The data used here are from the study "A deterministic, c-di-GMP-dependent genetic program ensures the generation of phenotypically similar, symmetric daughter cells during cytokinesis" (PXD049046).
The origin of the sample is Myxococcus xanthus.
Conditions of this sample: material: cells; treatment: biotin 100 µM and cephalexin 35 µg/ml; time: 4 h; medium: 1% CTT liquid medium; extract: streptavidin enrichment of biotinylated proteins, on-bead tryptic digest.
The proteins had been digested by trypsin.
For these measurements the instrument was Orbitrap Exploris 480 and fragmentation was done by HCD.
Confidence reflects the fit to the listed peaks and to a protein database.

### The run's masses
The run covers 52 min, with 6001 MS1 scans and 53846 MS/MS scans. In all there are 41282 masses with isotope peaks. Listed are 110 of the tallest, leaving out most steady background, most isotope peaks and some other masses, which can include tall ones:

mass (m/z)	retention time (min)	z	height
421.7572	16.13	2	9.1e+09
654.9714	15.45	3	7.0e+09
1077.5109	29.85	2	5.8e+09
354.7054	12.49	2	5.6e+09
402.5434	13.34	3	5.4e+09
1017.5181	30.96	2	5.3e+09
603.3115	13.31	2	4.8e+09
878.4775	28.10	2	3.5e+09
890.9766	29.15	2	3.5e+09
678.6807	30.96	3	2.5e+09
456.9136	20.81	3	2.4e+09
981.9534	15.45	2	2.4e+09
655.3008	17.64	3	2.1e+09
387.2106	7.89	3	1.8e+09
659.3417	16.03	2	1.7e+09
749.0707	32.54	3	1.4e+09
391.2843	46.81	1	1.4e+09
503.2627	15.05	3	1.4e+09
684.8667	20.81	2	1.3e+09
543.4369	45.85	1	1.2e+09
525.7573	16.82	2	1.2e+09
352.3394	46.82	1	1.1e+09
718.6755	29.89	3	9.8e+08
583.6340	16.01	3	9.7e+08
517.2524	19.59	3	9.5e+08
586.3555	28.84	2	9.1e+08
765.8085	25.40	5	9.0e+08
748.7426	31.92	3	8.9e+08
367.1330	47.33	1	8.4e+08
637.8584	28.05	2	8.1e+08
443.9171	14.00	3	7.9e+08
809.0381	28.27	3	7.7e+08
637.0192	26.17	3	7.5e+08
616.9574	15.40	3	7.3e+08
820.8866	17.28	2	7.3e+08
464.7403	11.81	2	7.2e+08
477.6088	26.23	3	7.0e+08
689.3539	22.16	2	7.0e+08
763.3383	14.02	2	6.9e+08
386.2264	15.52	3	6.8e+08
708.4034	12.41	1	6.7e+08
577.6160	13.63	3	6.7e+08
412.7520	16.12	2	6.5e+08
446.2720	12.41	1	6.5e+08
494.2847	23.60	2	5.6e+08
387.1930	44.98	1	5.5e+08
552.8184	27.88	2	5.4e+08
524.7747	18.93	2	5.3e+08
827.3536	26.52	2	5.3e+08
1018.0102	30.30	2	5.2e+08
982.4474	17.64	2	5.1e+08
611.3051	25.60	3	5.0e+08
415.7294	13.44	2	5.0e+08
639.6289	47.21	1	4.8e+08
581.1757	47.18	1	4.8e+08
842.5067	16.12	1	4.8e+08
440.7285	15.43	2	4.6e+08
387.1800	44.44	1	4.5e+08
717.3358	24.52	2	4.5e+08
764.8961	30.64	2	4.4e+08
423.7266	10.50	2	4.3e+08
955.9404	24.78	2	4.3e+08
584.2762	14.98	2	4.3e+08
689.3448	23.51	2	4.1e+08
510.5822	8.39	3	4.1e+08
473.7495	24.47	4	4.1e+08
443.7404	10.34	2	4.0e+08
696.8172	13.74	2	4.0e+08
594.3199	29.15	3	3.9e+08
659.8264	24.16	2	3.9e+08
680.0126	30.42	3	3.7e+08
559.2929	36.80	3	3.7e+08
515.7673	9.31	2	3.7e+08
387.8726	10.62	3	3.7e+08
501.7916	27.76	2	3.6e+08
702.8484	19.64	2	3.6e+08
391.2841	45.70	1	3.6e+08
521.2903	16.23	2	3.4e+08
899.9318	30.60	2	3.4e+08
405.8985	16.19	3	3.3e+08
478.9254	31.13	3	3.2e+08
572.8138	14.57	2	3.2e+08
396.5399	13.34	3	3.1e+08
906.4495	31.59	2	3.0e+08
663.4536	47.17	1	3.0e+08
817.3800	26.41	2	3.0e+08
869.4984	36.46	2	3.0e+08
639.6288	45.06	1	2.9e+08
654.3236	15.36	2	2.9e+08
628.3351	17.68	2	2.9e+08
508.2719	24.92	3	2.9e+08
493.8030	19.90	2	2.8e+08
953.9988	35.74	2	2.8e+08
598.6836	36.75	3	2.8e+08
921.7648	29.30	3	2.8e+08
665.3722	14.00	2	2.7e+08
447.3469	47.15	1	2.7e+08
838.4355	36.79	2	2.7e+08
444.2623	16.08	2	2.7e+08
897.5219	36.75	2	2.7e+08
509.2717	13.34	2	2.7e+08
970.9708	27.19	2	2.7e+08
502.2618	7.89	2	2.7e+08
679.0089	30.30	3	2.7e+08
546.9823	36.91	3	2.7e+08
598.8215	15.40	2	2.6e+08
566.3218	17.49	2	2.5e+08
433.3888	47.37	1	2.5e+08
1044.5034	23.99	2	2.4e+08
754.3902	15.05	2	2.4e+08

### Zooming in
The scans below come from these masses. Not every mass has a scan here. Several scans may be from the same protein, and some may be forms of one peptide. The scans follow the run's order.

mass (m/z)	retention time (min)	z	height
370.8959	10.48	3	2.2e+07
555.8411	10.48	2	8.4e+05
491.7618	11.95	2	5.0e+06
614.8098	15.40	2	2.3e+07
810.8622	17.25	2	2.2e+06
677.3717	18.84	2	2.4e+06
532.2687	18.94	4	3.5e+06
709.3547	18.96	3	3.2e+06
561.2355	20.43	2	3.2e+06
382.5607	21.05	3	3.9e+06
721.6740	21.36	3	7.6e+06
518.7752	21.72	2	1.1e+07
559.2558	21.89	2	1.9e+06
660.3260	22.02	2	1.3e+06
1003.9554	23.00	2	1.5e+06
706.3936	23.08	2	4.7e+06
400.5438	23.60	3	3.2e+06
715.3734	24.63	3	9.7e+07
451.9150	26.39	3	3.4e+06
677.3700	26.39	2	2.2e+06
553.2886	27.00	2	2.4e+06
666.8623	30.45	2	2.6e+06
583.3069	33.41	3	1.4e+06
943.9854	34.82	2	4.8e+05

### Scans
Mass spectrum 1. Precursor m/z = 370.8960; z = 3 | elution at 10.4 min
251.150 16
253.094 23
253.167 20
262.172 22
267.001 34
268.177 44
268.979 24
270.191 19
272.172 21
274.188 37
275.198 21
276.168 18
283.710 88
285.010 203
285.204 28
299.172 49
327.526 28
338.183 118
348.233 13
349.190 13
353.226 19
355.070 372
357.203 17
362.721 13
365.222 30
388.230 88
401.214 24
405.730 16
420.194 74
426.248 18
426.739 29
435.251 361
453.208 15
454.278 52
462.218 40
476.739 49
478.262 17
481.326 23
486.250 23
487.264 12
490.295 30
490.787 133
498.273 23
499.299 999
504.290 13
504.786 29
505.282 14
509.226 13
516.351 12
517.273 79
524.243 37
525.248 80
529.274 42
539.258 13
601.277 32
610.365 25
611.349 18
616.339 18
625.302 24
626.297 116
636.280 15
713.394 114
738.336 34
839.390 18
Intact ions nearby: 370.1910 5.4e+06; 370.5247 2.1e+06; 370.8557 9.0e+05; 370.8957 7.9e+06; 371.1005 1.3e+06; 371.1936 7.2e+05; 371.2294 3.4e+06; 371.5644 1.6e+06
Top hit: LKRPVENVR - near certain
Matched peaks:
251.150 16 ?
253.094 23 ?
253.167 20 ?
262.172 22 ?
267.001 34 ?
268.177 44 ?
268.979 24 ?
270.191 19 ?
272.172 21 ?
274.188 37 y2
275.198 21 ?
276.168 18 ?
283.710 88 ?
285.010 203 ?
285.204 28 internal-KR
299.172 49 ?
327.526 28 ?
338.183 118 ?
348.233 13 ?
349.190 13 ?
353.226 19 b6-H2O 2+
355.070 372 ?
357.203 17 y6 2+
362.721 13 ?
365.222 30 parent-NH3 3+
388.230 88 y3
401.214 24 ?
405.730 16 ?
420.194 74 ?
426.248 18 y7-H2O 2+
426.739 29 y7-NH3 2+
435.251 361 y7 2+
453.208 15 ?
454.278 52 ?
462.218 40 ?
476.739 49 ?
478.262 17 ?
481.326 23 internal-KRPV
486.250 23 ?
487.264 12 ?
490.295 30 y8-H2O 2+
490.787 133 y8-NH3 2+
498.273 23 ?
499.299 999 y8 2+
504.290 13 ?
504.786 29 ?
505.282 14 ?
509.226 13 ?
516.351 12 ?
517.273 79 y4
524.243 37 ?
525.248 80 ?
529.274 42 ?
539.258 13 ?
601.277 32 ?
610.365 25 ?
611.349 18 ?
616.339 18 y5
625.302 24 ?
626.297 116 ?
636.280 15 ?
713.394 114 y6
738.336 34 ?
839.390 18 ?

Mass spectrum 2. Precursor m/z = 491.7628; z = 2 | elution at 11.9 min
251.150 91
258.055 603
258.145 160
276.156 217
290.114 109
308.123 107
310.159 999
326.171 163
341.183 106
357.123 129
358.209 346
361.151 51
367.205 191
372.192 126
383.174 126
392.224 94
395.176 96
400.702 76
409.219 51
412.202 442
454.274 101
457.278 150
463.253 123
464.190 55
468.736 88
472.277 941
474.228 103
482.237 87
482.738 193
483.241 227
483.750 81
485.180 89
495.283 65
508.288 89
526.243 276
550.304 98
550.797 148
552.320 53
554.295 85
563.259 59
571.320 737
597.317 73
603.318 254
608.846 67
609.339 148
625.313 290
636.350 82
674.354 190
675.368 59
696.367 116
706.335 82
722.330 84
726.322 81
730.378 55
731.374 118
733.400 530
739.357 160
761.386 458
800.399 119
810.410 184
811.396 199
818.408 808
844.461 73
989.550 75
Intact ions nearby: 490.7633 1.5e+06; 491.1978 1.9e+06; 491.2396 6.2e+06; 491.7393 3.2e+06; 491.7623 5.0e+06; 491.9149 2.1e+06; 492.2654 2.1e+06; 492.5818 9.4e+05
Top hit: GK[+226.0776]NVNPK - very likely
Matched peaks:
251.150 91 ?
258.055 603 ?
258.145 160 ?
276.156 217 ?
290.114 109 ?
308.123 107 ?
310.159 999 ?
326.171 163 ?
341.183 106 y3-NH3
357.123 129 ?
358.209 346 y3
361.151 51 ?
367.205 191 ?
372.192 126 ?
383.174 126 ?
392.224 94 ?
395.176 96 b2-NH3
400.702 76 ?
409.219 51 ?
412.202 442 b2
454.274 101 ?
457.278 150 y4
463.253 123 y6 2+
464.190 55 ?
468.736 88 ?
472.277 941 ?
474.228 103 ?
482.237 87 ?
482.738 193 ?
483.241 227 ?
483.750 81 ?
485.180 89 ?
495.283 65 ?
508.288 89 ?
526.243 276 b3
550.304 98 ?
550.797 148 ?
552.320 53 ?
554.295 85 y5-NH3
563.259 59 ?
571.320 737 y5
597.317 73 a4
603.318 254 ?
608.846 67 ?
609.339 148 ?
625.313 290 b4
636.350 82 ?
674.354 190 ?
675.368 59 ?
696.367 116 ?
706.335 82 ?
722.330 84 b5-NH3
726.322 81 ?
730.378 55 ?
731.374 118 ?
733.400 530 ?
739.357 160 b5
761.386 458 ?
800.399 119 ?
810.410 184 ?
811.396 199 ?
818.408 808 ?
844.461 73 ?
989.550 75 ?

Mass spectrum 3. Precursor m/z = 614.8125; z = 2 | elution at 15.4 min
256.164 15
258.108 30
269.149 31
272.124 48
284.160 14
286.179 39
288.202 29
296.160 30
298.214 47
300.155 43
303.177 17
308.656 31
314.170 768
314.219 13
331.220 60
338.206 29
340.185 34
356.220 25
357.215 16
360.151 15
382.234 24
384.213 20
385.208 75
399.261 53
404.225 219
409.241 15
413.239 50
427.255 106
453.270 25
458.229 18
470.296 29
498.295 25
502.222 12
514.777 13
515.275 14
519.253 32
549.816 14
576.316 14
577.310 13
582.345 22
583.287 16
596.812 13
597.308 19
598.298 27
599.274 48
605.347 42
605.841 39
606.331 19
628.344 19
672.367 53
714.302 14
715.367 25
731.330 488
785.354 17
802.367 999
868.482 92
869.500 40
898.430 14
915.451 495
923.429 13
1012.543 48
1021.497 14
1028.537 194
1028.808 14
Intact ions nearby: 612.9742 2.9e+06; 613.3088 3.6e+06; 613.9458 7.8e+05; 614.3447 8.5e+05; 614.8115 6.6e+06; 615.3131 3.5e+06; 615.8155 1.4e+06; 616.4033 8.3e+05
Top hit: AELLADPDTQR - near certain
Matched peaks:
256.164 15 ?
258.108 30 ?
269.149 31 ?
272.124 48 ?
284.160 14 ?
286.179 39 a3
288.202 29 ?
296.160 30 b3-H2O
298.214 47 internal-LLA
300.155 43 internal-LAD
303.177 17 y2
308.656 31 y5 2+
314.170 768 b3
314.219 13 ?
331.220 60 ?
338.206 29 internal-ELL-H2O
340.185 34 ?
356.220 25 internal-ELL
357.215 16 ?
360.151 15 ?
382.234 24 ?
384.213 20 ?
385.208 75 ?
399.261 53 a4
404.225 219 y3
409.241 15 b4-H2O
413.239 50 internal-LLAD
427.255 106 b4
453.270 25 ?
458.229 18 y8 2+
470.296 29 a5
498.295 25 b5
502.222 12 y4-NH3
514.777 13 y9 2+
515.275 14 y9 2+ iso1
519.253 32 y4
549.816 14 ?
576.316 14 ?
577.310 13 ?
582.345 22 ?
583.287 16 ?
596.812 13 ?
597.308 19 ?
598.298 27 y5-H2O
599.274 48 y5-NH3
605.347 42 ?
605.841 39 ?
606.331 19 ?
628.344 19 ?
672.367 53 ?
714.302 14 y6-NH3
715.367 25 ?
731.330 488 y6
785.354 17 ?
802.367 999 y7
868.482 92 ?
869.500 40 ?
898.430 14 y8-NH3
915.451 495 y8
923.429 13 ?
1012.543 48 ?
1021.497 14 ?
1028.537 194 y9
1028.808 14 ?

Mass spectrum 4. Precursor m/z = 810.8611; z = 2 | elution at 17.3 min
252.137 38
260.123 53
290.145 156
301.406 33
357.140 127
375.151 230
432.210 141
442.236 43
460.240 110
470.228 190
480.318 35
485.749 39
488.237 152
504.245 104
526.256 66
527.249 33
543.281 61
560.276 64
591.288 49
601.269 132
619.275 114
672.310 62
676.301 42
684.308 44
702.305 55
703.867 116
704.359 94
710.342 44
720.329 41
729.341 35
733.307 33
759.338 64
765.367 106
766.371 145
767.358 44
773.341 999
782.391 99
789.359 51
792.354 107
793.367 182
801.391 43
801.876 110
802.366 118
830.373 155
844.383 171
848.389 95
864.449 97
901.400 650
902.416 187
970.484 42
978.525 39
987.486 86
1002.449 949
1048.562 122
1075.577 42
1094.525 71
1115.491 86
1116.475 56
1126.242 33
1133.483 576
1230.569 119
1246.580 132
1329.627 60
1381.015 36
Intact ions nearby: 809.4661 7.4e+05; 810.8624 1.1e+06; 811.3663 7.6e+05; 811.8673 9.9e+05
Top hit: TGTDLMTGAPGDVDDR - near certain
Matched peaks:
252.137 38 ?
260.123 53 b3
290.145 156 y2
301.406 33 ?
357.140 127 b4-H2O
375.151 230 b4
432.210 141 ?
442.236 43 ?
460.240 110 a5
470.228 190 b5-H2O
480.318 35 ?
485.749 39 ?
488.237 152 b5
504.245 104 y4
526.256 66 ?
527.249 33 ?
543.281 61 ?
560.276 64 ?
591.288 49 ?
601.269 132 b6-H2O
619.275 114 b6
672.310 62 y13-H2O 2+
676.301 42 y6
684.308 44 ?
702.305 55 b7-H2O
703.867 116 ?
704.359 94 ?
710.342 44 ?
720.329 41 b7
729.341 35 ?
733.307 33 ?
759.338 64 b8-H2O
765.367 106 ?
766.371 145 ?
767.358 44 ?
773.341 999 y7
782.391 99 ?
789.359 51 ?
792.354 107 ?
793.367 182 ?
801.391 43 ?
801.876 110 ?
802.366 118 ?
830.373 155 b9-H2O
844.383 171 y8
848.389 95 b9
864.449 97 ?
901.400 650 y9
902.416 187 ?
970.484 42 ?
978.525 39 ?
987.486 86 ?
1002.449 949 b11
1048.562 122 ?
1075.577 42 ?
1094.525 71 ?
1115.491 86 y11-H2O
1116.475 56 y11-NH3
1126.242 33 ?
1133.483 576 y11
1230.569 119 ?
1246.580 132 y12
1329.627 60 ?
1381.015 36 ?

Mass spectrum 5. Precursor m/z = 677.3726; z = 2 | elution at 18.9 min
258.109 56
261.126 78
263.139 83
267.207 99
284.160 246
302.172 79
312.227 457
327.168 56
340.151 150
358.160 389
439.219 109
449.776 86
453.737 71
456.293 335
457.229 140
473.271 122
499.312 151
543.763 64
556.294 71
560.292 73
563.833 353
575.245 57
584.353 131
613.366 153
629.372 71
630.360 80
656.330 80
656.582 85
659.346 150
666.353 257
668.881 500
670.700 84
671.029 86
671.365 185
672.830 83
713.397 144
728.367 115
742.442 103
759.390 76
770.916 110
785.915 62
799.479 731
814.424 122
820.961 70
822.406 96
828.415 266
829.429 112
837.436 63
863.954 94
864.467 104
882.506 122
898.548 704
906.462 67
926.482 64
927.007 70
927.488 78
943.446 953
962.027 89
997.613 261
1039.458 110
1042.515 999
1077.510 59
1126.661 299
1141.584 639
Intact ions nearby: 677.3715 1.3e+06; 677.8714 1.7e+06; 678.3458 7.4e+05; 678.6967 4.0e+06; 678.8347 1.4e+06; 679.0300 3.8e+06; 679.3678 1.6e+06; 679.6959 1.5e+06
Top hit: VLVVDDEQPIAR - near certain
Matched peaks:
258.109 56 ?
261.126 78 ?
263.139 83 ?
267.207 99 ?
284.160 246 ?
302.172 79 ?
312.227 457 b3
327.168 56 ?
340.151 150 ?
358.160 389 ?
439.219 109 ?
449.776 86 ?
453.737 71 ?
456.293 335 y4
457.229 140 ?
473.271 122 ?
499.312 151 ?
543.763 64 ?
556.294 71 ?
560.292 73 ?
563.833 353 ?
575.245 57 ?
584.353 131 y5
613.366 153 ?
629.372 71 ?
630.360 80 ?
656.330 80 ?
656.582 85 ?
659.346 150 ?
666.353 257 ?
668.881 500 ?
670.700 84 ?
671.029 86 ?
671.365 185 ?
672.830 83 ?
713.397 144 y6
728.367 115 ?
742.442 103 ?
759.390 76 ?
770.916 110 ?
785.915 62 ?
799.479 731 ?
814.424 122 ?
820.961 70 ?
822.406 96 ?
828.415 266 y7
829.429 112 ?
837.436 63 ?
863.954 94 ?
864.467 104 ?
882.506 122 ?
898.548 704 ?
906.462 67 ?
926.482 64 ?
927.007 70 ?
927.488 78 ?
943.446 953 y8
962.027 89 ?
997.613 261 ?
1039.458 110 ?
1042.515 999 y9
1077.510 59 ?
1126.661 299 ?
1141.584 639 y10

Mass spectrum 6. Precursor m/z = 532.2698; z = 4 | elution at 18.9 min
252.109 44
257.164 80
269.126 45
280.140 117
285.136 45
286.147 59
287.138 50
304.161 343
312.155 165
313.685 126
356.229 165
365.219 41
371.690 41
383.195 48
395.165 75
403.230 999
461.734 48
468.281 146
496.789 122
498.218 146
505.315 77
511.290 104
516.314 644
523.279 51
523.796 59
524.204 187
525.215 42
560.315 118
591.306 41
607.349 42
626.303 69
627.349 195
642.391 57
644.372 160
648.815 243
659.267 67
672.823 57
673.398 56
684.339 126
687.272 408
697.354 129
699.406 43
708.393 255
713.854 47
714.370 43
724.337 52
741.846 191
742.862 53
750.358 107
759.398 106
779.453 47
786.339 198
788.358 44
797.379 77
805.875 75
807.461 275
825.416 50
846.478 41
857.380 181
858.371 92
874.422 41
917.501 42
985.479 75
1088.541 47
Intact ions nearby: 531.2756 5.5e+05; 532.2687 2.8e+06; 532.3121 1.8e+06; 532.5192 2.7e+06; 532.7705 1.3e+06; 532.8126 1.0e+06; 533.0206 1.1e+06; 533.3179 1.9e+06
Top hit: AHADEYVAKPVDADQLVER - near certain
Matched peaks:
252.109 44 ?
257.164 80 ?
269.126 45 ?
280.140 117 b3
285.136 45 ?
286.147 59 ?
287.138 50 y2-NH3
304.161 343 y2
312.155 165 internal-PVD
313.685 126 y5-H2O 2+
356.229 165 ?
365.219 41 ?
371.690 41 y6-NH3 2+
383.195 48 internal-PVDA
395.165 75 b4
403.230 999 y3
461.734 48 ?
468.281 146 ?
496.789 122 ?
498.218 146 internal-PVDAD
505.315 77 ?
511.290 104 ?
516.314 644 y4
523.279 51 ?
523.796 59 ?
524.204 187 b5
525.215 42 ?
560.315 118 ?
591.306 41 b11 2+
607.349 42 ?
626.303 69 ?
627.349 195 y5-NH3
642.391 57 ?
644.372 160 y5
648.815 243 b12 2+
659.267 67 ?
672.823 57 ?
673.398 56 ?
684.339 126 b13 2+
687.272 408 b6
697.354 129 ?
699.406 43 ?
708.393 255 ?
713.854 47 ?
714.370 43 ?
724.337 52 ?
741.846 191 b14 2+
742.862 53 ?
750.358 107 ?
759.398 106 y6
779.453 47 ?
786.339 198 b7
788.358 44 ?
797.379 77 ?
805.875 75 b15 2+
807.461 275 ?
825.416 50 ?
846.478 41 ?
857.380 181 b8
858.371 92 ?
874.422 41 ?
917.501 42 ?
985.479 75 b9
1088.541 47 ?
Likely interfering peptide: AGKVTELFAK/2 at m/z 532.31, with 356.229 = b4, 365.219 = y3, 607.349 = y5, 699.406 = b7, 708.393 = y6, 807.461 = y7

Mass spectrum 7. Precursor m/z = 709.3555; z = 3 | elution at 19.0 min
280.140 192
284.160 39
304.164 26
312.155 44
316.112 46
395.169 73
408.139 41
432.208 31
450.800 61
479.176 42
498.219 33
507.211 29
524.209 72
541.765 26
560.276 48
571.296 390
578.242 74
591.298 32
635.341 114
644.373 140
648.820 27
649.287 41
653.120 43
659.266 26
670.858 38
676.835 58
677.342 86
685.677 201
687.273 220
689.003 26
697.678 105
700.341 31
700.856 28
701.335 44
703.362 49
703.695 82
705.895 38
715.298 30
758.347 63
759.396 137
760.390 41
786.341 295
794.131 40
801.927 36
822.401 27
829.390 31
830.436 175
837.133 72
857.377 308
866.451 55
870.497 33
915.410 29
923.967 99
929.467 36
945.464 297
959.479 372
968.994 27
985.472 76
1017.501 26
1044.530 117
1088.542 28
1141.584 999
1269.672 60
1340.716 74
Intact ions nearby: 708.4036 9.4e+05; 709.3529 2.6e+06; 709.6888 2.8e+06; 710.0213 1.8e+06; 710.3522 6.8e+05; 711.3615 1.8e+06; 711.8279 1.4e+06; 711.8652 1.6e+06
The same neutral mass as scan 6, at another charge and at about the same time. Recurring here: scan 6's b7, b8, b9, b11 2+, b12 2+, y2, y5 and y6.
Top hit: AHADEYVAKPVDADQLVER - near certain
Matched peaks:
280.140 192 b3
284.160 39 ?
304.164 26 y2
312.155 44 internal-PVD
316.112 46 internal-ADE
395.169 73 b4
408.139 41 internal-DEY
432.208 31 ?
450.800 61 ?
479.176 42 internal-ADEY
498.219 33 internal-PVDAD
507.211 29 internal-DEYV
524.209 72 b5
541.765 26 b10 2+
560.276 48 ?
571.296 390 y10 2+
578.242 74 ?
591.298 32 b11 2+
635.341 114 y11 2+
644.373 140 y5
648.820 27 b12 2+
649.287 41 ?
653.120 43 ?
659.266 26 ?
670.858 38 y12 2+
676.835 58 ?
677.342 86 ?
685.677 201 y18 3+
687.273 220 b6
689.003 26 ?
697.678 105 ?
700.341 31 ?
700.856 28 ?
701.335 44 ?
703.362 49 ?
703.695 82 ?
705.895 38 ?
715.298 30 ?
758.347 63 a7
759.396 137 y6
760.390 41 ?
786.341 295 b7
794.131 40 ?
801.927 36 y14 2+
822.401 27 ?
829.390 31 ?
830.436 175 y7
837.133 72 ?
857.377 308 b8
866.451 55 y15 2+
870.497 33 ?
915.410 29 ?
923.967 99 y16 2+
929.467 36 ?
945.464 297 y8
959.479 372 y17 2+
968.994 27 ?
985.472 76 b9
1017.501 26 ?
1044.530 117 y9
1088.542 28 ?
1141.584 999 y10
1269.672 60 y11
1340.716 74 y12

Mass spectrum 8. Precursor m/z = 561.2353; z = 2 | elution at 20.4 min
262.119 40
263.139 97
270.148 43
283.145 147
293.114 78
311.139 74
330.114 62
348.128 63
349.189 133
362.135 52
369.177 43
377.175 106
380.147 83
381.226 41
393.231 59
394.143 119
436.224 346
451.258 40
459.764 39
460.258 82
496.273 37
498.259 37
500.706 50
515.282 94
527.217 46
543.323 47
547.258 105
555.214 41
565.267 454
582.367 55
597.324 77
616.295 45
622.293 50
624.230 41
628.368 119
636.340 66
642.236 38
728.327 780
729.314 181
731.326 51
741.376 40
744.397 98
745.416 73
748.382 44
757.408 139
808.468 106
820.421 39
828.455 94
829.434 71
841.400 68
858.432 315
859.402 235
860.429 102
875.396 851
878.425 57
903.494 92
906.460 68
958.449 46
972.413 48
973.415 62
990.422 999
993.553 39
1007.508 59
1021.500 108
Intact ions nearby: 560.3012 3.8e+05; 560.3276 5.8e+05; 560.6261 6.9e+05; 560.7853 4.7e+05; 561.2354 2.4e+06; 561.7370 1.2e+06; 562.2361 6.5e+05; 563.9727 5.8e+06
Top hit: MDFYESMAK - near certain
Matched peaks:
262.119 40 ?
263.139 97 ?
270.148 43 ?
283.145 147 internal-FY-CO
293.114 78 internal-YE
311.139 74 internal-FY
330.114 62 ?
348.128 63 ?
349.189 133 y3
362.135 52 internal-YES-H2O
369.177 43 ?
377.175 106 ?
380.147 83 internal-YES
381.226 41 ?
393.231 59 ?
394.143 119 b3
436.224 346 y4
451.258 40 ?
459.764 39 ?
460.258 82 ?
496.273 37 ?
498.259 37 ?
500.706 50 ?
515.282 94 ?
527.217 46 internal-FYES
543.323 47 ?
547.258 105 y5-H2O
555.214 41 ?
565.267 454 y5
582.367 55 ?
597.324 77 ?
616.295 45 ?
622.293 50 ?
624.230 41 ?
628.368 119 ?
636.340 66 ?
642.236 38 ?
728.327 780 y6
729.314 181 ?
731.326 51 ?
741.376 40 ?
744.397 98 ?
745.416 73 ?
748.382 44 ?
757.408 139 ?
808.468 106 ?
820.421 39 ?
828.455 94 ?
829.434 71 ?
841.400 68 ?
858.432 315 ?
859.402 235 ?
860.429 102 ?
875.396 851 y7
878.425 57 ?
903.494 92 ?
906.460 68 ?
958.449 46 ?
972.413 48 y8-H2O
973.415 62 ?
990.422 999 y8
993.553 39 ?
1007.508 59 ?
1021.500 108 ?

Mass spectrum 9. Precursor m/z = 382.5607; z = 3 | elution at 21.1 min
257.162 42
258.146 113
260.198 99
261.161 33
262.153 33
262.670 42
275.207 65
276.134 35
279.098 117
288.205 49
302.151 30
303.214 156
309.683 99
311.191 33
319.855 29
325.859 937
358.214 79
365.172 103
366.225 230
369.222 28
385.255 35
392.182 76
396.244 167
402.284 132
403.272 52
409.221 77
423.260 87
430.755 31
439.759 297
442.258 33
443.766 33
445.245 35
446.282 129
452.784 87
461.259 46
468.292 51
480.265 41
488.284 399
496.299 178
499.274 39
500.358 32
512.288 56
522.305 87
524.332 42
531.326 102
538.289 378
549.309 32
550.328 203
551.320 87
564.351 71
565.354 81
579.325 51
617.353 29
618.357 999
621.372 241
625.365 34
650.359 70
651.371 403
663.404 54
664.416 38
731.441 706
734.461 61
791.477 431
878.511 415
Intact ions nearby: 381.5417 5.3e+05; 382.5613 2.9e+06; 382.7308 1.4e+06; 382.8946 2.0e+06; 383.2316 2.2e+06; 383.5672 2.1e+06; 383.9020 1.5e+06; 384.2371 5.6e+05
Top hit: AVPFISEVKR - near certain
Matched peaks:
257.162 42 y4-H2O 2+
258.146 113 ?
260.198 99 ?
261.161 33 internal-FI
262.153 33 ?
262.670 42 ?
275.207 65 ?
276.134 35 ?
279.098 117 ?
288.205 49 ?
302.151 30 ?
303.214 156 y2
309.683 99 y5 2+
311.191 33 ?
319.855 29 ?
325.859 937 y8 3+
358.214 79 internal-PFI
365.172 103 ?
366.225 230 y6 2+
369.222 28 ?
385.255 35 y3-NH3
392.182 76 ?
396.244 167 ?
402.284 132 y3
403.272 52 ?
409.221 77 ?
423.260 87 ?
430.755 31 y7-H2O 2+
439.759 297 y7 2+
442.258 33 ?
443.766 33 ?
445.245 35 internal-PFIS
446.282 129 ?
452.784 87 ?
461.259 46 ?
468.292 51 ?
480.265 41 ?
488.284 399 y8 2+
496.299 178 ?
499.274 39 ?
500.358 32 ?
512.288 56 ?
522.305 87 ?
524.332 42 ?
531.326 102 y4
538.289 378 ?
549.309 32 ?
550.328 203 ?
551.320 87 ?
564.351 71 ?
565.354 81 ?
579.325 51 ?
617.353 29 ?
618.357 999 y5
621.372 241 ?
625.365 34 ?
650.359 70 ?
651.371 403 ?
663.404 54 ?
664.416 38 ?
731.441 706 y6
734.461 61 ?
791.477 431 ?
878.511 415 y7

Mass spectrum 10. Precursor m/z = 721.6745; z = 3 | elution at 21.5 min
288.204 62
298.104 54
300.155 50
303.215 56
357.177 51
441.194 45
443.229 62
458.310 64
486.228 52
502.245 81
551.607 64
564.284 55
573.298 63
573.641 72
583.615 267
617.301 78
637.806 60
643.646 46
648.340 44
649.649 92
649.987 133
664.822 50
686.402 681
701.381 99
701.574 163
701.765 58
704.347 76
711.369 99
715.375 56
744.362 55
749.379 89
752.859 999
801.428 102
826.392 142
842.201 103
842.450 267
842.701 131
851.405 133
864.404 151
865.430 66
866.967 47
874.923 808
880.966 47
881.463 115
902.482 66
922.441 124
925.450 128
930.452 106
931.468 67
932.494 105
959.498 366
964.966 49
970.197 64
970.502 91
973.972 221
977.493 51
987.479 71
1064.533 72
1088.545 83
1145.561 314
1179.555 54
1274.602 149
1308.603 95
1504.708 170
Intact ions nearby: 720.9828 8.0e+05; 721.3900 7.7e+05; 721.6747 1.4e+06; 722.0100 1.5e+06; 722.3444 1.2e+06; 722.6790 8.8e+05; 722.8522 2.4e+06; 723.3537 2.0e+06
Top hit: SEPTPFPVEDSIDTSEEKR - near certain
Matched peaks:
288.204 62 ?
298.104 54 ?
300.155 50 ?
303.215 56 y2
357.177 51 ?
441.194 45 ?
443.229 62 internal-PTPF
458.310 64 ?
486.228 52 ?
502.245 81 ?
551.607 64 ?
564.284 55 ?
573.298 63 ?
573.641 72 ?
583.615 267 ?
617.301 78 y16 3+
637.806 60 ?
643.646 46 ?
648.340 44 y5
649.649 92 y17 3+
649.987 133 y17 3+ iso1
664.822 50 ?
686.402 681 ?
701.381 99 ?
701.574 163 ?
701.765 58 ?
704.347 76 y12 2+
711.369 99 ?
715.375 56 ?
744.362 55 ?
749.379 89 y6
752.859 999 y13 2+
801.428 102 ?
826.392 142 y14 2+
842.201 103 ?
842.450 267 ?
842.701 131 ?
851.405 133 ?
864.404 151 y7
865.430 66 ?
866.967 47 ?
874.923 808 y15 2+
880.966 47 ?
881.463 115 ?
902.482 66 ?
922.441 124 ?
925.450 128 y16 2+
930.452 106 ?
931.468 67 ?
932.494 105 ?
959.498 366 y8-H2O
964.966 49 y17-H2O 2+
970.197 64 ?
970.502 91 ?
973.972 221 y17 2+
977.493 51 y8
987.479 71 ?
1064.533 72 y9
1088.545 83 ?
1145.561 314 ?
1179.555 54 y10
1274.602 149 ?
1308.603 95 y11
1504.708 170 y13

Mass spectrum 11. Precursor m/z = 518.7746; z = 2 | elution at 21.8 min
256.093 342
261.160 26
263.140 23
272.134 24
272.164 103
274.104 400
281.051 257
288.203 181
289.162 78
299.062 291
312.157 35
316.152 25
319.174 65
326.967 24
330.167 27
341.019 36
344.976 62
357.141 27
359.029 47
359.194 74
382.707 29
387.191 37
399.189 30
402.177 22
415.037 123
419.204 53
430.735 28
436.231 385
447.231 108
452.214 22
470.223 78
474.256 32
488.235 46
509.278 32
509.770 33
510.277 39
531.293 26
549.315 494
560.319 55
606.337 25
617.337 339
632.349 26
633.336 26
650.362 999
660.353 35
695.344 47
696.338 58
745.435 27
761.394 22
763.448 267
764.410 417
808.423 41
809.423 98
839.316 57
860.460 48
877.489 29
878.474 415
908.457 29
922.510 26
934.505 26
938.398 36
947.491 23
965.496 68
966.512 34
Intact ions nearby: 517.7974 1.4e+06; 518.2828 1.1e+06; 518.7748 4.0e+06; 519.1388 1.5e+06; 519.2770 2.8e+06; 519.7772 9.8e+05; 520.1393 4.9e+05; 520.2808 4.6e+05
Top hit: ASDLTIFNR - near certain
Matched peaks:
256.093 342 b3-H2O
261.160 26 internal-IF
263.140 23 ?
272.134 24 y2-NH3
272.164 103 ?
274.104 400 b3
281.051 257 ?
288.203 181 ?
289.162 78 y2
299.062 291 ?
312.157 35 internal-DLT-H2O
316.152 25 internal-SDL
319.174 65 ?
326.967 24 ?
330.167 27 internal-DLT
341.019 36 ?
344.976 62 ?
357.141 27 ?
359.029 47 ?
359.194 74 a4
382.707 29 ?
387.191 37 b4
399.189 30 ?
402.177 22 ?
415.037 123 ?
419.204 53 y3-NH3
430.735 28 y7-H2O 2+
436.231 385 y3
447.231 108 ?
452.214 22 ?
470.223 78 b5-H2O
474.256 32 y8-H2O 2+
488.235 46 b5
509.278 32 ?
509.770 33 parent-H2O 2+
510.277 39 ?
531.293 26 ?
549.315 494 y4
560.319 55 ?
606.337 25 ?
617.337 339 ?
632.349 26 y5-H2O
633.336 26 y5-NH3
650.362 999 y5
660.353 35 ?
695.344 47 ?
696.338 58 ?
745.435 27 y6-H2O
761.394 22 ?
763.448 267 y6
764.410 417 ?
808.423 41 ?
809.423 98 ?
839.316 57 ?
860.460 48 y7-H2O
877.489 29 ?
878.474 415 y7
908.457 29 ?
922.510 26 ?
934.505 26 ?
938.398 36 ?
947.491 23 y8-H2O
965.496 68 ?
966.512 34 ?
Likely interfering peptide: TGLFGIQGSR/2 at m/z 518.28, with 319.174 = y3, 447.231 = y4, 560.319 = y5, 617.337 = y6, 764.410 = y7, 877.489 = y8, 934.505 = y9

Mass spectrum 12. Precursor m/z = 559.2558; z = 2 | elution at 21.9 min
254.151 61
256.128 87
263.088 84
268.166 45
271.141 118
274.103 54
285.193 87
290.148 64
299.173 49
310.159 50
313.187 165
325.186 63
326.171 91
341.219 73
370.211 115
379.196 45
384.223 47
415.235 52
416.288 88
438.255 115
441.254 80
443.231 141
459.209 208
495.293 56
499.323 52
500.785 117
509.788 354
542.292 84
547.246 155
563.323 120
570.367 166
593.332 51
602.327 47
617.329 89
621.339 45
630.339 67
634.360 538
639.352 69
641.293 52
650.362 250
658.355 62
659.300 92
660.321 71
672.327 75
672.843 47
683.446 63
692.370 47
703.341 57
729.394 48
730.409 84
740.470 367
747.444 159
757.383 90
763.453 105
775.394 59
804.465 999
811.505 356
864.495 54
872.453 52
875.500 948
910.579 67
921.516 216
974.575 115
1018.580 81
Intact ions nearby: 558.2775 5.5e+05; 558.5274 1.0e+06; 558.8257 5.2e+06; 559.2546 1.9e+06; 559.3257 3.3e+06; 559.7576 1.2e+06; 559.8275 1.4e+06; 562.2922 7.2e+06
Top hit: SEPTPFPVED - toss-up
Matched peaks:
254.151 61 ?
256.128 87 ?
263.088 84 y2
268.166 45 ?
271.141 118 ?
274.103 54 ?
285.193 87 ?
290.148 64 ?
299.173 49 ?
310.159 50 ?
313.187 165 ?
325.186 63 ?
326.171 91 ?
341.219 73 ?
370.211 115 ?
379.196 45 ?
384.223 47 ?
415.235 52 ?
416.288 88 ?
438.255 115 ?
441.254 80 ?
443.231 141 ?
459.209 208 y4
495.293 56 ?
499.323 52 ?
500.785 117 ?
509.788 354 ?
542.292 84 ?
547.246 155 ?
563.323 120 ?
570.367 166 ?
593.332 51 ?
602.327 47 ?
617.329 89 ?
621.339 45 ?
630.339 67 ?
634.360 538 ?
639.352 69 ?
641.293 52 b6-H2O
650.362 250 ?
658.355 62 ?
659.300 92 b6
660.321 71 ?
672.327 75 ?
672.843 47 ?
683.446 63 ?
692.370 47 ?
703.341 57 y6
729.394 48 ?
730.409 84 ?
740.470 367 ?
747.444 159 ?
757.383 90 ?
763.453 105 ?
775.394 59 ?
804.465 999 ?
811.505 356 ?
864.495 54 ?
872.453 52 ?
875.500 948 ?
910.579 67 ?
921.516 216 ?
974.575 115 ?
1018.580 81 ?

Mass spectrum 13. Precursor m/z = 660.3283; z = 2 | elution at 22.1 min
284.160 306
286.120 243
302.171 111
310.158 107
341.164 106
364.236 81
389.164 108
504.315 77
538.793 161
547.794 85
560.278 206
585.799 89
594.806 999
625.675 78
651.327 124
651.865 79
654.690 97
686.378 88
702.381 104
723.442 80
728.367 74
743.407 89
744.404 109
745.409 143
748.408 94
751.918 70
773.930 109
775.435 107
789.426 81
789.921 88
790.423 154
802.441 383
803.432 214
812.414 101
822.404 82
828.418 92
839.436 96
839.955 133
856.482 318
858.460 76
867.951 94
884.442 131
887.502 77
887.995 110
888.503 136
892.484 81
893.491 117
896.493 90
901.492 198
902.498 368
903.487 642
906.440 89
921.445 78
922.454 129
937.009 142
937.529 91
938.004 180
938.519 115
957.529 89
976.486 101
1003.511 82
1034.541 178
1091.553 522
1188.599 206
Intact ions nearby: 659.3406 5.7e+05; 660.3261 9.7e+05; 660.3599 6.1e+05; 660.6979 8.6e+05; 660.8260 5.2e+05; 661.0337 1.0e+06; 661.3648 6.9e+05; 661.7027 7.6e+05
Top hit: MPGMTGSELLQR - near certain
Matched peaks:
284.160 306 ?
286.120 243 b3
302.171 111 ?
310.158 107 ?
341.164 106 ?
364.236 81 ?
389.164 108 ?
504.315 77 ?
538.793 161 ?
547.794 85 ?
560.278 206 ?
585.799 89 y11-H2O 2+
594.806 999 y11 2+
625.675 78 ?
651.327 124 parent-H2O 2+
651.865 79 ?
654.690 97 ?
686.378 88 ?
702.381 104 ?
723.442 80 ?
728.367 74 ?
743.407 89 ?
744.404 109 ?
745.409 143 y6
748.408 94 ?
751.918 70 ?
773.930 109 ?
775.435 107 ?
789.426 81 ?
789.921 88 ?
790.423 154 ?
802.441 383 y7
803.432 214 ?
812.414 101 ?
822.404 82 ?
828.418 92 ?
839.436 96 ?
839.955 133 ?
856.482 318 ?
858.460 76 ?
867.951 94 ?
884.442 131 ?
887.502 77 ?
887.995 110 ?
888.503 136 ?
892.484 81 ?
893.491 117 ?
896.493 90 ?
901.492 198 ?
902.498 368 ?
903.487 642 y8
906.440 89 ?
921.445 78 ?
922.454 129 ?
937.009 142 ?
937.529 91 ?
938.004 180 ?
938.519 115 ?
957.529 89 ?
976.486 101 ?
1003.511 82 ?
1034.541 178 y9
1091.553 522 y10
1188.599 206 y11

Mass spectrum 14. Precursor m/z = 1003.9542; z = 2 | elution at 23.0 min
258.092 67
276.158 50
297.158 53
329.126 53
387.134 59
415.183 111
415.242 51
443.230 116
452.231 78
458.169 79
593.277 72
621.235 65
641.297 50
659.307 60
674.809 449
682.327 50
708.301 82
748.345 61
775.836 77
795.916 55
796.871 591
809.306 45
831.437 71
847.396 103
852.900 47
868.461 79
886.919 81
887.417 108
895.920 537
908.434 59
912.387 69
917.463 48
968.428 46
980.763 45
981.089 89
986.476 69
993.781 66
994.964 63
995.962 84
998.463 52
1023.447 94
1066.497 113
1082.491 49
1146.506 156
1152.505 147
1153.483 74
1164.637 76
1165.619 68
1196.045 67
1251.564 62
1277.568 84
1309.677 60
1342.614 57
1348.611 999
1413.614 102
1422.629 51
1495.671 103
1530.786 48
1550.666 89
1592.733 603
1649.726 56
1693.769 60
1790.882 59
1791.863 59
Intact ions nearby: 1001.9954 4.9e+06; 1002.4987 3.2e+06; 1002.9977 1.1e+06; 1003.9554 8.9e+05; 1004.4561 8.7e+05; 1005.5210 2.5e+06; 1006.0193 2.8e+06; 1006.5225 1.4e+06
Compared with scan 10, this peptide measures about 156.11 Da lighter. Shifted by that mass: that scan's y6 to 593.277 (y5 here), y7 to 708.301 (y6 here), y9 to 908.434 (y8 here), y10 to 1023.447 (y9 here), y11 to 1152.505 (y10 here).
Top hit: SEPTPFPVEDSIDTSEEK - near certain
Matched peaks:
258.092 67 ?
276.158 50 y2
297.158 53 ?
329.126 53 ?
387.134 59 ?
415.183 111 b4
415.242 51 ?
443.230 116 internal-PTPF
452.231 78 ?
458.169 79 ?
593.277 72 y5
621.235 65 ?
641.297 50 b6-H2O
659.307 60 b6
674.809 449 y12 2+
682.327 50 ?
708.301 82 y6
748.345 61 y13 2+
775.836 77 ?
795.916 55 ?
796.871 591 y14 2+
809.306 45 ?
831.437 71 ?
847.396 103 y15 2+
852.900 47 ?
868.461 79 ?
886.919 81 y16-H2O 2+
887.417 108 y16-NH3 2+
895.920 537 y16 2+
908.434 59 y8
912.387 69 ?
917.463 48 ?
968.428 46 ?
980.763 45 ?
981.089 89 ?
986.476 69 ?
993.781 66 ?
994.964 63 parent-H2O 2+
995.962 84 ?
998.463 52 ?
1023.447 94 y9
1066.497 113 ?
1082.491 49 ?
1146.506 156 ?
1152.505 147 y10
1153.483 74 ?
1164.637 76 ?
1165.619 68 ?
1196.045 67 ?
1251.564 62 y11
1277.568 84 ?
1309.677 60 ?
1342.614 57 ?
1348.611 999 y12
1413.614 102 ?
1422.629 51 ?
1495.671 103 y13
1530.786 48 ?
1550.666 89 ?
1592.733 603 y14
1649.726 56 ?
1693.769 60 y15
1790.882 59 ?
1791.863 59 ?

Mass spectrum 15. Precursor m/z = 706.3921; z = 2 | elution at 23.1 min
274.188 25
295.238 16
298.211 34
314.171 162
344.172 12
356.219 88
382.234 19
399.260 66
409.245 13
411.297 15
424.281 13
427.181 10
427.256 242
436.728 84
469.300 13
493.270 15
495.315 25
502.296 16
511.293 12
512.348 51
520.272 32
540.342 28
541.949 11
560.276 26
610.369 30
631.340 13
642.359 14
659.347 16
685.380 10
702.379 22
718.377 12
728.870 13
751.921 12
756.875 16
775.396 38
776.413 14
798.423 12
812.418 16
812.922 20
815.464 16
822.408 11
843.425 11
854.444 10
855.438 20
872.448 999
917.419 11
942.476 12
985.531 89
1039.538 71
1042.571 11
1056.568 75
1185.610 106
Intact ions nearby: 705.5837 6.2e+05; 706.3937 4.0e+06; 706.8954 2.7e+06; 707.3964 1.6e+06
Top hit: ILEALPGSEVEVR - near certain
Matched peaks:
274.188 25 y2
295.238 16 ?
298.211 34 ?
314.171 162 internal-LEA
344.172 12 ?
356.219 88 b3
382.234 19 ?
399.260 66 a4
409.245 13 b4-H2O
411.297 15 ?
424.281 13 ?
427.181 10 ?
427.256 242 b4
436.728 84 y8 2+
469.300 13 ?
493.270 15 y9 2+
495.315 25 ?
502.296 16 y4
511.293 12 ?
512.348 51 a5
520.272 32 y10-NH3 2+
540.342 28 b5
541.949 11 ?
560.276 26 ?
610.369 30 ?
631.340 13 y5
642.359 14 ?
659.347 16 ?
685.380 10 ?
702.379 22 ?
718.377 12 y6
728.870 13 ?
751.921 12 ?
756.875 16 ?
775.396 38 y7
776.413 14 ?
798.423 12 ?
812.418 16 ?
812.922 20 ?
815.464 16 ?
822.408 11 ?
843.425 11 ?
854.444 10 y8-H2O
855.438 20 ?
872.448 999 y8
917.419 11 ?
942.476 12 ?
985.531 89 y9
1039.538 71 y10-NH3
1042.571 11 ?
1056.568 75 y10
1185.610 106 y11

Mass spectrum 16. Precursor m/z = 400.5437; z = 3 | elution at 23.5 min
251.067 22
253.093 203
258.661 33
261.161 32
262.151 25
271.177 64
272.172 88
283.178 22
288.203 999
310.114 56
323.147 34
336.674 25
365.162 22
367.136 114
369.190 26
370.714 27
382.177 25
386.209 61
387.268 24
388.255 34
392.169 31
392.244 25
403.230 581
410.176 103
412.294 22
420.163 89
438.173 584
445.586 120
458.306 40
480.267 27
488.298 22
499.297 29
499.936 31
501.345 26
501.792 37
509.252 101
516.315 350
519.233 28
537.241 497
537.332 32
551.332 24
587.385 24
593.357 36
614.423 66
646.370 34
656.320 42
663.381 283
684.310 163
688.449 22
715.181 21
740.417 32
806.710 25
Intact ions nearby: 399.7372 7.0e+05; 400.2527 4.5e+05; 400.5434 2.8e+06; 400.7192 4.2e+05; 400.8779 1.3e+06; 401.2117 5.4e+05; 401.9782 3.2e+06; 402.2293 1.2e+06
Top hit: DHGGAVFIDLR - near certain
Matched peaks:
251.067 22 ?
253.093 203 b2
258.661 33 y4 2+
261.161 32 internal-FI
262.151 25 ?
271.177 64 y2-NH3
272.172 88 ?
283.178 22 ?
288.203 999 y2
310.114 56 b3
323.147 34 internal-HGGA
336.674 25 ?
365.162 22 ?
367.136 114 b4
369.190 26 ?
370.714 27 ?
382.177 25 ?
386.209 61 ?
387.268 24 ?
388.255 34 ?
392.169 31 ?
392.244 25 ?
403.230 581 y3
410.176 103 a5
412.294 22 ?
420.163 89 b5-H2O
438.173 584 b5
445.586 120 ?
458.306 40 ?
480.267 27 ?
488.298 22 ?
499.297 29 ?
499.936 31 ?
501.345 26 ?
501.792 37 ?
509.252 101 ?
516.315 350 y4
519.233 28 b6-H2O
537.241 497 b6
537.332 32 ?
551.332 24 ?
587.385 24 ?
593.357 36 ?
614.423 66 ?
646.370 34 ?
656.320 42 a7
663.381 283 y5
684.310 163 b7
688.449 22 ?
715.181 21 ?
740.417 32 ?
806.710 25 ?

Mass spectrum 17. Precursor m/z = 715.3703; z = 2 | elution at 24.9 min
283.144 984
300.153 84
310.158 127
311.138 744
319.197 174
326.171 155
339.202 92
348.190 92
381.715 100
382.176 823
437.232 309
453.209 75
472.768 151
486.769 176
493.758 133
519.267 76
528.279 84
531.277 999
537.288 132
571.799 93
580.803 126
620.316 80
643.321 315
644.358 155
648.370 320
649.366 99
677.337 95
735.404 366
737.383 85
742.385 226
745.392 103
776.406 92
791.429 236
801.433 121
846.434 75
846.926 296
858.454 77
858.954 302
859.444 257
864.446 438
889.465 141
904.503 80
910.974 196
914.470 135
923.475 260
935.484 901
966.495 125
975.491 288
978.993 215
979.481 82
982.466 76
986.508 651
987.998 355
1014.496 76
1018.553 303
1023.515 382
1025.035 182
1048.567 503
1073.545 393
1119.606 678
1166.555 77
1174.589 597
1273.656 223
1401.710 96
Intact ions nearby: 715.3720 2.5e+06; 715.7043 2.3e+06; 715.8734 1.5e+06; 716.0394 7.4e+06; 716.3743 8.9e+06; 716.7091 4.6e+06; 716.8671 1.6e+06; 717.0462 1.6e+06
Top hit: FYALAESPQLYK - near certain
Matched peaks:
283.144 984 a2
300.153 84 ?
310.158 127 ?
311.138 744 b2
319.197 174 ?
326.171 155 ?
339.202 92 internal-PQL
348.190 92 internal-YAL
381.715 100 ?
382.176 823 b3
437.232 309 ?
453.209 75 ?
472.768 151 ?
486.769 176 ?
493.758 133 ?
519.267 76 ?
528.279 84 ?
531.277 999 ?
537.288 132 ?
571.799 93 ?
580.803 126 ?
620.316 80 ?
643.321 315 ?
644.358 155 ?
648.370 320 y5
649.366 99 ?
677.337 95 ?
735.404 366 y6
737.383 85 ?
742.385 226 ?
745.392 103 ?
776.406 92 ?
791.429 236 ?
801.433 121 ?
846.434 75 y7-H2O
846.926 296 ?
858.454 77 ?
858.954 302 ?
859.444 257 ?
864.446 438 y7
889.465 141 ?
904.503 80 ?
910.974 196 ?
914.470 135 ?
923.475 260 ?
935.484 901 y8
966.495 125 ?
975.491 288 ?
978.993 215 ?
979.481 82 ?
982.466 76 ?
986.508 651 ?
987.998 355 ?
1014.496 76 ?
1018.553 303 ?
1023.515 382 ?
1025.035 182 ?
1048.567 503 y9
1073.545 393 ?
1119.606 678 y10
1166.555 77 ?
1174.589 597 ?
1273.656 223 ?
1401.710 96 ?

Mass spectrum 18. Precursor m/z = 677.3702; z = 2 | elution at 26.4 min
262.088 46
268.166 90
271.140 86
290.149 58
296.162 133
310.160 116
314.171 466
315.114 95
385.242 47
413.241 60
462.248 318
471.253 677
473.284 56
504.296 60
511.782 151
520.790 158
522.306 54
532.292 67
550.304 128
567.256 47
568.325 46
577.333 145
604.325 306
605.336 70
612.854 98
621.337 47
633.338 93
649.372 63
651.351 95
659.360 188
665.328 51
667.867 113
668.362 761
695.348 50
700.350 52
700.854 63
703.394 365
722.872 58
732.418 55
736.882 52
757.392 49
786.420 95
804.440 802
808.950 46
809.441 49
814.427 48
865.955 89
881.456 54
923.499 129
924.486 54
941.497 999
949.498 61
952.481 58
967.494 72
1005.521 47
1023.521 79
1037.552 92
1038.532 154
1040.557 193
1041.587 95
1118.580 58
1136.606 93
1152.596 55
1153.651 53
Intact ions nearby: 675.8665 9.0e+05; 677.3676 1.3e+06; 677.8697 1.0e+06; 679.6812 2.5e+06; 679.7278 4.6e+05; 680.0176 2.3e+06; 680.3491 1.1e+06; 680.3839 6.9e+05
Top hit: EALVHTVMANLR - near certain
Matched peaks:
262.088 46 ?
268.166 90 ?
271.140 86 ?
290.149 58 ?
296.162 133 b3-H2O
310.160 116 ?
314.171 466 b3
315.114 95 ?
385.242 47 a4
413.241 60 b4
462.248 318 y8-H2O 2+
471.253 677 y8 2+
473.284 56 y4
504.296 60 ?
511.782 151 y9-H2O 2+
520.790 158 y9 2+
522.306 54 a5
532.292 67 b5-H2O
550.304 128 b5
567.256 47 ?
568.325 46 y10-H2O 2+
577.333 145 y10 2+
604.325 306 y5
605.336 70 ?
612.854 98 y11 2+
621.337 47 ?
633.338 93 b6-H2O
649.372 63 ?
651.351 95 b6
659.360 188 ?
665.328 51 ?
667.867 113 ?
668.362 761 parent-H2O 2+
695.348 50 ?
700.350 52 ?
700.854 63 ?
703.394 365 y6
722.872 58 ?
732.418 55 ?
736.882 52 ?
757.392 49 ?
786.420 95 ?
804.440 802 y7
808.950 46 ?
809.441 49 ?
814.427 48 ?
865.955 89 ?
881.456 54 b8
923.499 129 y8-H2O
924.486 54 ?
941.497 999 y8
949.498 61 ?
952.481 58 ?
967.494 72 ?
1005.521 47 ?
1023.521 79 ?
1037.552 92 ?
1038.532 154 ?
1040.557 193 y9
1041.587 95 ?
1118.580 58 ?
1136.606 93 ?
1152.596 55 ?
1153.651 53 y10

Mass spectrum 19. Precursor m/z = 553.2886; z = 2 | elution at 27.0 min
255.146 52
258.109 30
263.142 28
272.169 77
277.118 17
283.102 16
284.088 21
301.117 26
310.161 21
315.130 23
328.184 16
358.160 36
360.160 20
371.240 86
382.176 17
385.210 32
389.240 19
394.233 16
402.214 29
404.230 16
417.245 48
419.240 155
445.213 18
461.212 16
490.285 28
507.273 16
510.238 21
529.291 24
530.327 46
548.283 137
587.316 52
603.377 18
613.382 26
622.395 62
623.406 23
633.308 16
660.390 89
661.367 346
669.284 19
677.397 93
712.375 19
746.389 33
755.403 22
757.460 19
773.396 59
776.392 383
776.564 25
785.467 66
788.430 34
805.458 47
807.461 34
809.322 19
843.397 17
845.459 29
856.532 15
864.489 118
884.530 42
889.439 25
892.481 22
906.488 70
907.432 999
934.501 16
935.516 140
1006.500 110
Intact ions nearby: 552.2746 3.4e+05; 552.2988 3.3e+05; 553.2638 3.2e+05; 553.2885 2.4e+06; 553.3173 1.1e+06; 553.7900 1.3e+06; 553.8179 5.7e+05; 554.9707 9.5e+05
Top hit: VVMDLEFPR - near certain
Matched peaks:
255.146 52 y2-NH3
258.109 30 ?
263.142 28 ?
272.169 77 y2
277.118 17 internal-EF
283.102 16 ?
284.088 21 ?
301.117 26 ?
310.161 21 ?
315.130 23 ?
328.184 16 ?
358.160 36 internal-DLE
360.160 20 internal-MDL
371.240 86 ?
382.176 17 ?
385.210 32 ?
389.240 19 ?
394.233 16 ?
402.214 29 y3-NH3
404.230 16 ?
417.245 48 ?
419.240 155 y3
445.213 18 b4
461.212 16 ?
490.285 28 ?
507.273 16 ?
510.238 21 ?
529.291 24 ?
530.327 46 ?
548.283 137 y4
587.316 52 ?
603.377 18 ?
613.382 26 ?
622.395 62 ?
623.406 23 ?
633.308 16 ?
660.390 89 ?
661.367 346 y5
669.284 19 ?
677.397 93 ?
712.375 19 ?
746.389 33 ?
755.403 22 ?
757.460 19 ?
773.396 59 ?
776.392 383 y6
776.564 25 ?
785.467 66 ?
788.430 34 ?
805.458 47 ?
807.461 34 ?
809.322 19 ?
843.397 17 ?
845.459 29 ?
856.532 15 ?
864.489 118 ?
884.530 42 ?
889.439 25 ?
892.481 22 ?
906.488 70 ?
907.432 999 y7
934.501 16 ?
935.516 140 ?
1006.500 110 y8
Likely interfering peptide: GLAGFGLTIEK/2 at m/z 553.32, with 389.240 = y3, 490.285 = y4, 660.390 = y6, 807.461 = y7, 935.516 = y9

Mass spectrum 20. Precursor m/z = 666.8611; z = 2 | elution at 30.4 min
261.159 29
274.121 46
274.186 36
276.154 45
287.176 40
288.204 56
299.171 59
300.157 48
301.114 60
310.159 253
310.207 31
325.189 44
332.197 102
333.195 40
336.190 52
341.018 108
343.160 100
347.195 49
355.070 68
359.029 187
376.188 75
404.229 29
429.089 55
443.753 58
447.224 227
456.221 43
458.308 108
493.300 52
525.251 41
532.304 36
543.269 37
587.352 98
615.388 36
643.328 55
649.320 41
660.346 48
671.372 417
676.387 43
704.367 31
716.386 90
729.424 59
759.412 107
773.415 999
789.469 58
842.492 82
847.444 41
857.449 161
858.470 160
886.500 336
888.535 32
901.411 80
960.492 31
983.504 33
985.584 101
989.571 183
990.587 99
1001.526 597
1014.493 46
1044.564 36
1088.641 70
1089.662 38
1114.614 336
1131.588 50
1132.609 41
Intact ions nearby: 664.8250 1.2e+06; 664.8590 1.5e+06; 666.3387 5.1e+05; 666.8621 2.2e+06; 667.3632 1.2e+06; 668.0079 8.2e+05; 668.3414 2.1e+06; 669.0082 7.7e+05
Top hit: AFLDIGEEGLIR - near certain
Matched peaks:
261.159 29 internal-FL
274.121 46 ?
274.186 36 ?
276.154 45 ?
287.176 40 ?
288.204 56 y2
299.171 59 ?
300.157 48 internal-IGE
301.114 60 ?
310.159 253 ?
310.207 31 ?
325.189 44 ?
332.197 102 b3
333.195 40 ?
336.190 52 ?
341.018 108 ?
343.160 100 ?
347.195 49 ?
355.070 68 ?
359.029 187 ?
376.188 75 internal-FLD
404.229 29 ?
429.089 55 ?
443.753 58 y8 2+
447.224 227 b4
456.221 43 ?
458.308 108 y4
493.300 52 ?
525.251 41 ?
532.304 36 ?
543.269 37 ?
587.352 98 y5
615.388 36 ?
643.328 55 ?
649.320 41 ?
660.346 48 ?
671.372 417 ?
676.387 43 ?
704.367 31 ?
716.386 90 y6
729.424 59 ?
759.412 107 ?
773.415 999 y7
789.469 58 ?
842.492 82 ?
847.444 41 ?
857.449 161 ?
858.470 160 ?
886.500 336 y8
888.535 32 ?
901.411 80 ?
960.492 31 ?
983.504 33 ?
985.584 101 ?
989.571 183 ?
990.587 99 ?
1001.526 597 y9
1014.493 46 ?
1044.564 36 ?
1088.641 70 ?
1089.662 38 ?
1114.614 336 y10
1131.588 50 ?
1132.609 41 ?
Likely interfering peptide: MKADPATADIPVIIISSEK/3 at m/z 667.03, with 276.154 = y2, 676.387 = y6, 789.469 = y7, 888.535 = y8, 901.411 = b9, 1014.493 = b10

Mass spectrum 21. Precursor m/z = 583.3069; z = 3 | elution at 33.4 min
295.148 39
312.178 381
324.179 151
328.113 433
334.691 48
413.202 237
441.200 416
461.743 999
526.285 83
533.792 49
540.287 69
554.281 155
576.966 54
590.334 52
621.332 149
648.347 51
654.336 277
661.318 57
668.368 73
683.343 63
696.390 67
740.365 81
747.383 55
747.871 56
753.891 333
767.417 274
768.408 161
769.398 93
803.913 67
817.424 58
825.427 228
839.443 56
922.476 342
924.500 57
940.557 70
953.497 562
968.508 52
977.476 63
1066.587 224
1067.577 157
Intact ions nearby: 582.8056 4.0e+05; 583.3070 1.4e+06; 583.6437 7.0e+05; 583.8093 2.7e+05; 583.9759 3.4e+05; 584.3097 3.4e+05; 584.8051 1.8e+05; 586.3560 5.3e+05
Top hit: LQPDDIIWLNLDHR - near certain
Matched peaks:
295.148 39 y2-NH3
312.178 381 y2
324.179 151 ?
328.113 433 internal-PDD
334.691 48 ?
413.202 237 ?
441.200 416 internal-PDDI
461.743 999 ?
526.285 83 ?
533.792 49 y8 2+
540.287 69 y4
554.281 155 internal-PDDII
576.966 54 ?
590.334 52 y9 2+
621.332 149 ?
648.347 51 ?
654.336 277 y5
661.318 57 ?
668.368 73 ?
683.343 63 ?
696.390 67 ?
740.365 81 internal-PDDIIW
747.383 55 ?
747.871 56 ?
753.891 333 y12 2+
767.417 274 y6
768.408 161 ?
769.398 93 ?
803.913 67 ?
817.424 58 ?
825.427 228 ?
839.443 56 ?
922.476 342 ?
924.500 57 ?
940.557 70 ?
953.497 562 y7
968.508 52 ?
977.476 63 ?
1066.587 224 y8
1067.577 157 ?

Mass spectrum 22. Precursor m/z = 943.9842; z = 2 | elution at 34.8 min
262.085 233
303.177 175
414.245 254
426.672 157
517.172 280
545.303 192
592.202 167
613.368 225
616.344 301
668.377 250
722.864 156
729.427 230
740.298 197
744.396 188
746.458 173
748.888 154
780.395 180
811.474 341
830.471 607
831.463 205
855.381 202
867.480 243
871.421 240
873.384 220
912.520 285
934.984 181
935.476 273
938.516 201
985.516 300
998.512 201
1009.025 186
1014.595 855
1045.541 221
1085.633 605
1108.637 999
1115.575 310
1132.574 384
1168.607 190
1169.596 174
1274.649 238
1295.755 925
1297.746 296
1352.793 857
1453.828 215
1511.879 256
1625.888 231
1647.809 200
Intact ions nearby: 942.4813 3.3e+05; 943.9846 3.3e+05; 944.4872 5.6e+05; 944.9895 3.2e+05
Top hit: C[+57.0215]TDGTGPLAALTLAELQR - near certain
Matched peaks:
262.085 233 b2
303.177 175 y2
414.245 254 ?
426.672 157 ?
517.172 280 b5-H2O
545.303 192 y4
592.202 167 b6
613.368 225 ?
616.344 301 y5
668.377 250 y13-NH3 2+
722.864 156 ?
729.427 230 y6
740.298 197 ?
744.396 188 ?
746.458 173 ?
748.888 154 ?
780.395 180 ?
811.474 341 ?
830.471 607 y7
831.463 205 ?
855.381 202 ?
867.480 243 ?
871.421 240 ?
873.384 220 b9
912.520 285 ?
934.984 181 parent-H2O 2+
935.476 273 parent-NH3 2+
938.516 201 ?
985.516 300 ?
998.512 201 ?
1009.025 186 ?
1014.595 855 y9
1045.541 221 ?
1085.633 605 y10
1108.637 999 ?
1115.575 310 ?
1132.574 384 ?
1168.607 190 ?
1169.596 174 ?
1274.649 238 ?
1295.755 925 y12
1297.746 296 ?
1352.793 857 y13
1453.828 215 y14
1511.879 256 ?
1625.888 231 y16
1647.809 200 ?

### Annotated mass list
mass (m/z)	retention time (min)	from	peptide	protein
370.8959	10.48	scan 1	LKRPVENVR	Uncharacterized protein (A0AAE6G2M6)
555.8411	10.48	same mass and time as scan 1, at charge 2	LKRPVENVR	Uncharacterized protein (A0AAE6G2M6)
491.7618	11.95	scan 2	GK[+226.0776]NVNPK	aspS
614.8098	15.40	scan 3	AELLADPDTQR	Uncharacterized protein (A0AAE6G2M6)
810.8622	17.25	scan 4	TGTDLMTGAPGDVDDR	aspS
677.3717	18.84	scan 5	VLVVDDEQPIAR	Response regulator (A0AAE6KUH5)
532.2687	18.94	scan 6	AHADEYVAKPVDADQLVER	frzS
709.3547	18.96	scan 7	AHADEYVAKPVDADQLVER	frzS
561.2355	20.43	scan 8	MDFYESMAK	aspS
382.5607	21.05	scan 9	AVPFISEVKR	aspS
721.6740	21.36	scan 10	SEPTPFPVEDSIDTSEEKR	aspS
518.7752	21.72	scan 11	ASDLTIFNR	aspS
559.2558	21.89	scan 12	SEPTPFPVED (only a guess)	aspS, if the peptide is right
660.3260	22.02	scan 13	MPGMTGSELLQR	Response regulator (A0AAE6KUH5)
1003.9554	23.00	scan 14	SEPTPFPVEDSIDTSEEK	aspS
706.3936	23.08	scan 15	ILEALPGSEVEVR	BolA family transcriptional regulator (A0A4Y6DC89)
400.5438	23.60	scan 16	DHGGAVFIDLR	aspS
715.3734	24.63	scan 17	FYALAESPQLYK	aspS
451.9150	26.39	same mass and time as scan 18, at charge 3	EALVHTVMANLR	aspS
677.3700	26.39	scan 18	EALVHTVMANLR	aspS
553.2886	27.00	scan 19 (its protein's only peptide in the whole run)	VVMDLEFPR	Lipoprotein (Q1CZ15) (rests on one peptide)
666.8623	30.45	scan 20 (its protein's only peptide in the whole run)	AFLDIGEEGLIR	Two-component system response regulator (A0AAE6G1J3) (rests on one peptide)
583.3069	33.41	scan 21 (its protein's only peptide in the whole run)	LQPDDIIWLNLDHR	Tetratricopeptide repeat protein (A0AAE6KSE9) (rests on one peptide)
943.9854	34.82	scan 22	C[+57.0215]TDGTGPLAALTLAELQR	Glycerophosphoryl diester phosphodiesterase family protein (Q1D962)

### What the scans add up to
- Scans 1 and 3: 2 peptides of Uncharacterized protein (BHS09_23940, A0AAE6G2M6). These scans cover residues 8-27 of its 144 residues.
- Scans 2, 4, 8, 9, 10, 11, 14, 16, 17 and 18: 10 peptides of Aspartate--tRNA(Asp/Asn) ligase (aspS, Q1D3C3). These scans cover residues 2-11, 38-48, 88-94, 104-131, 197-208, 281-289, 410-421 and 575-590 of its 606 residues. Scan 12 may belong here too.
- Scans 5 and 13: 2 peptides of Response regulator (BHS09_27555, A0AAE6KUH5). These scans cover residues 6-17 and 57-68 of its 231 residues.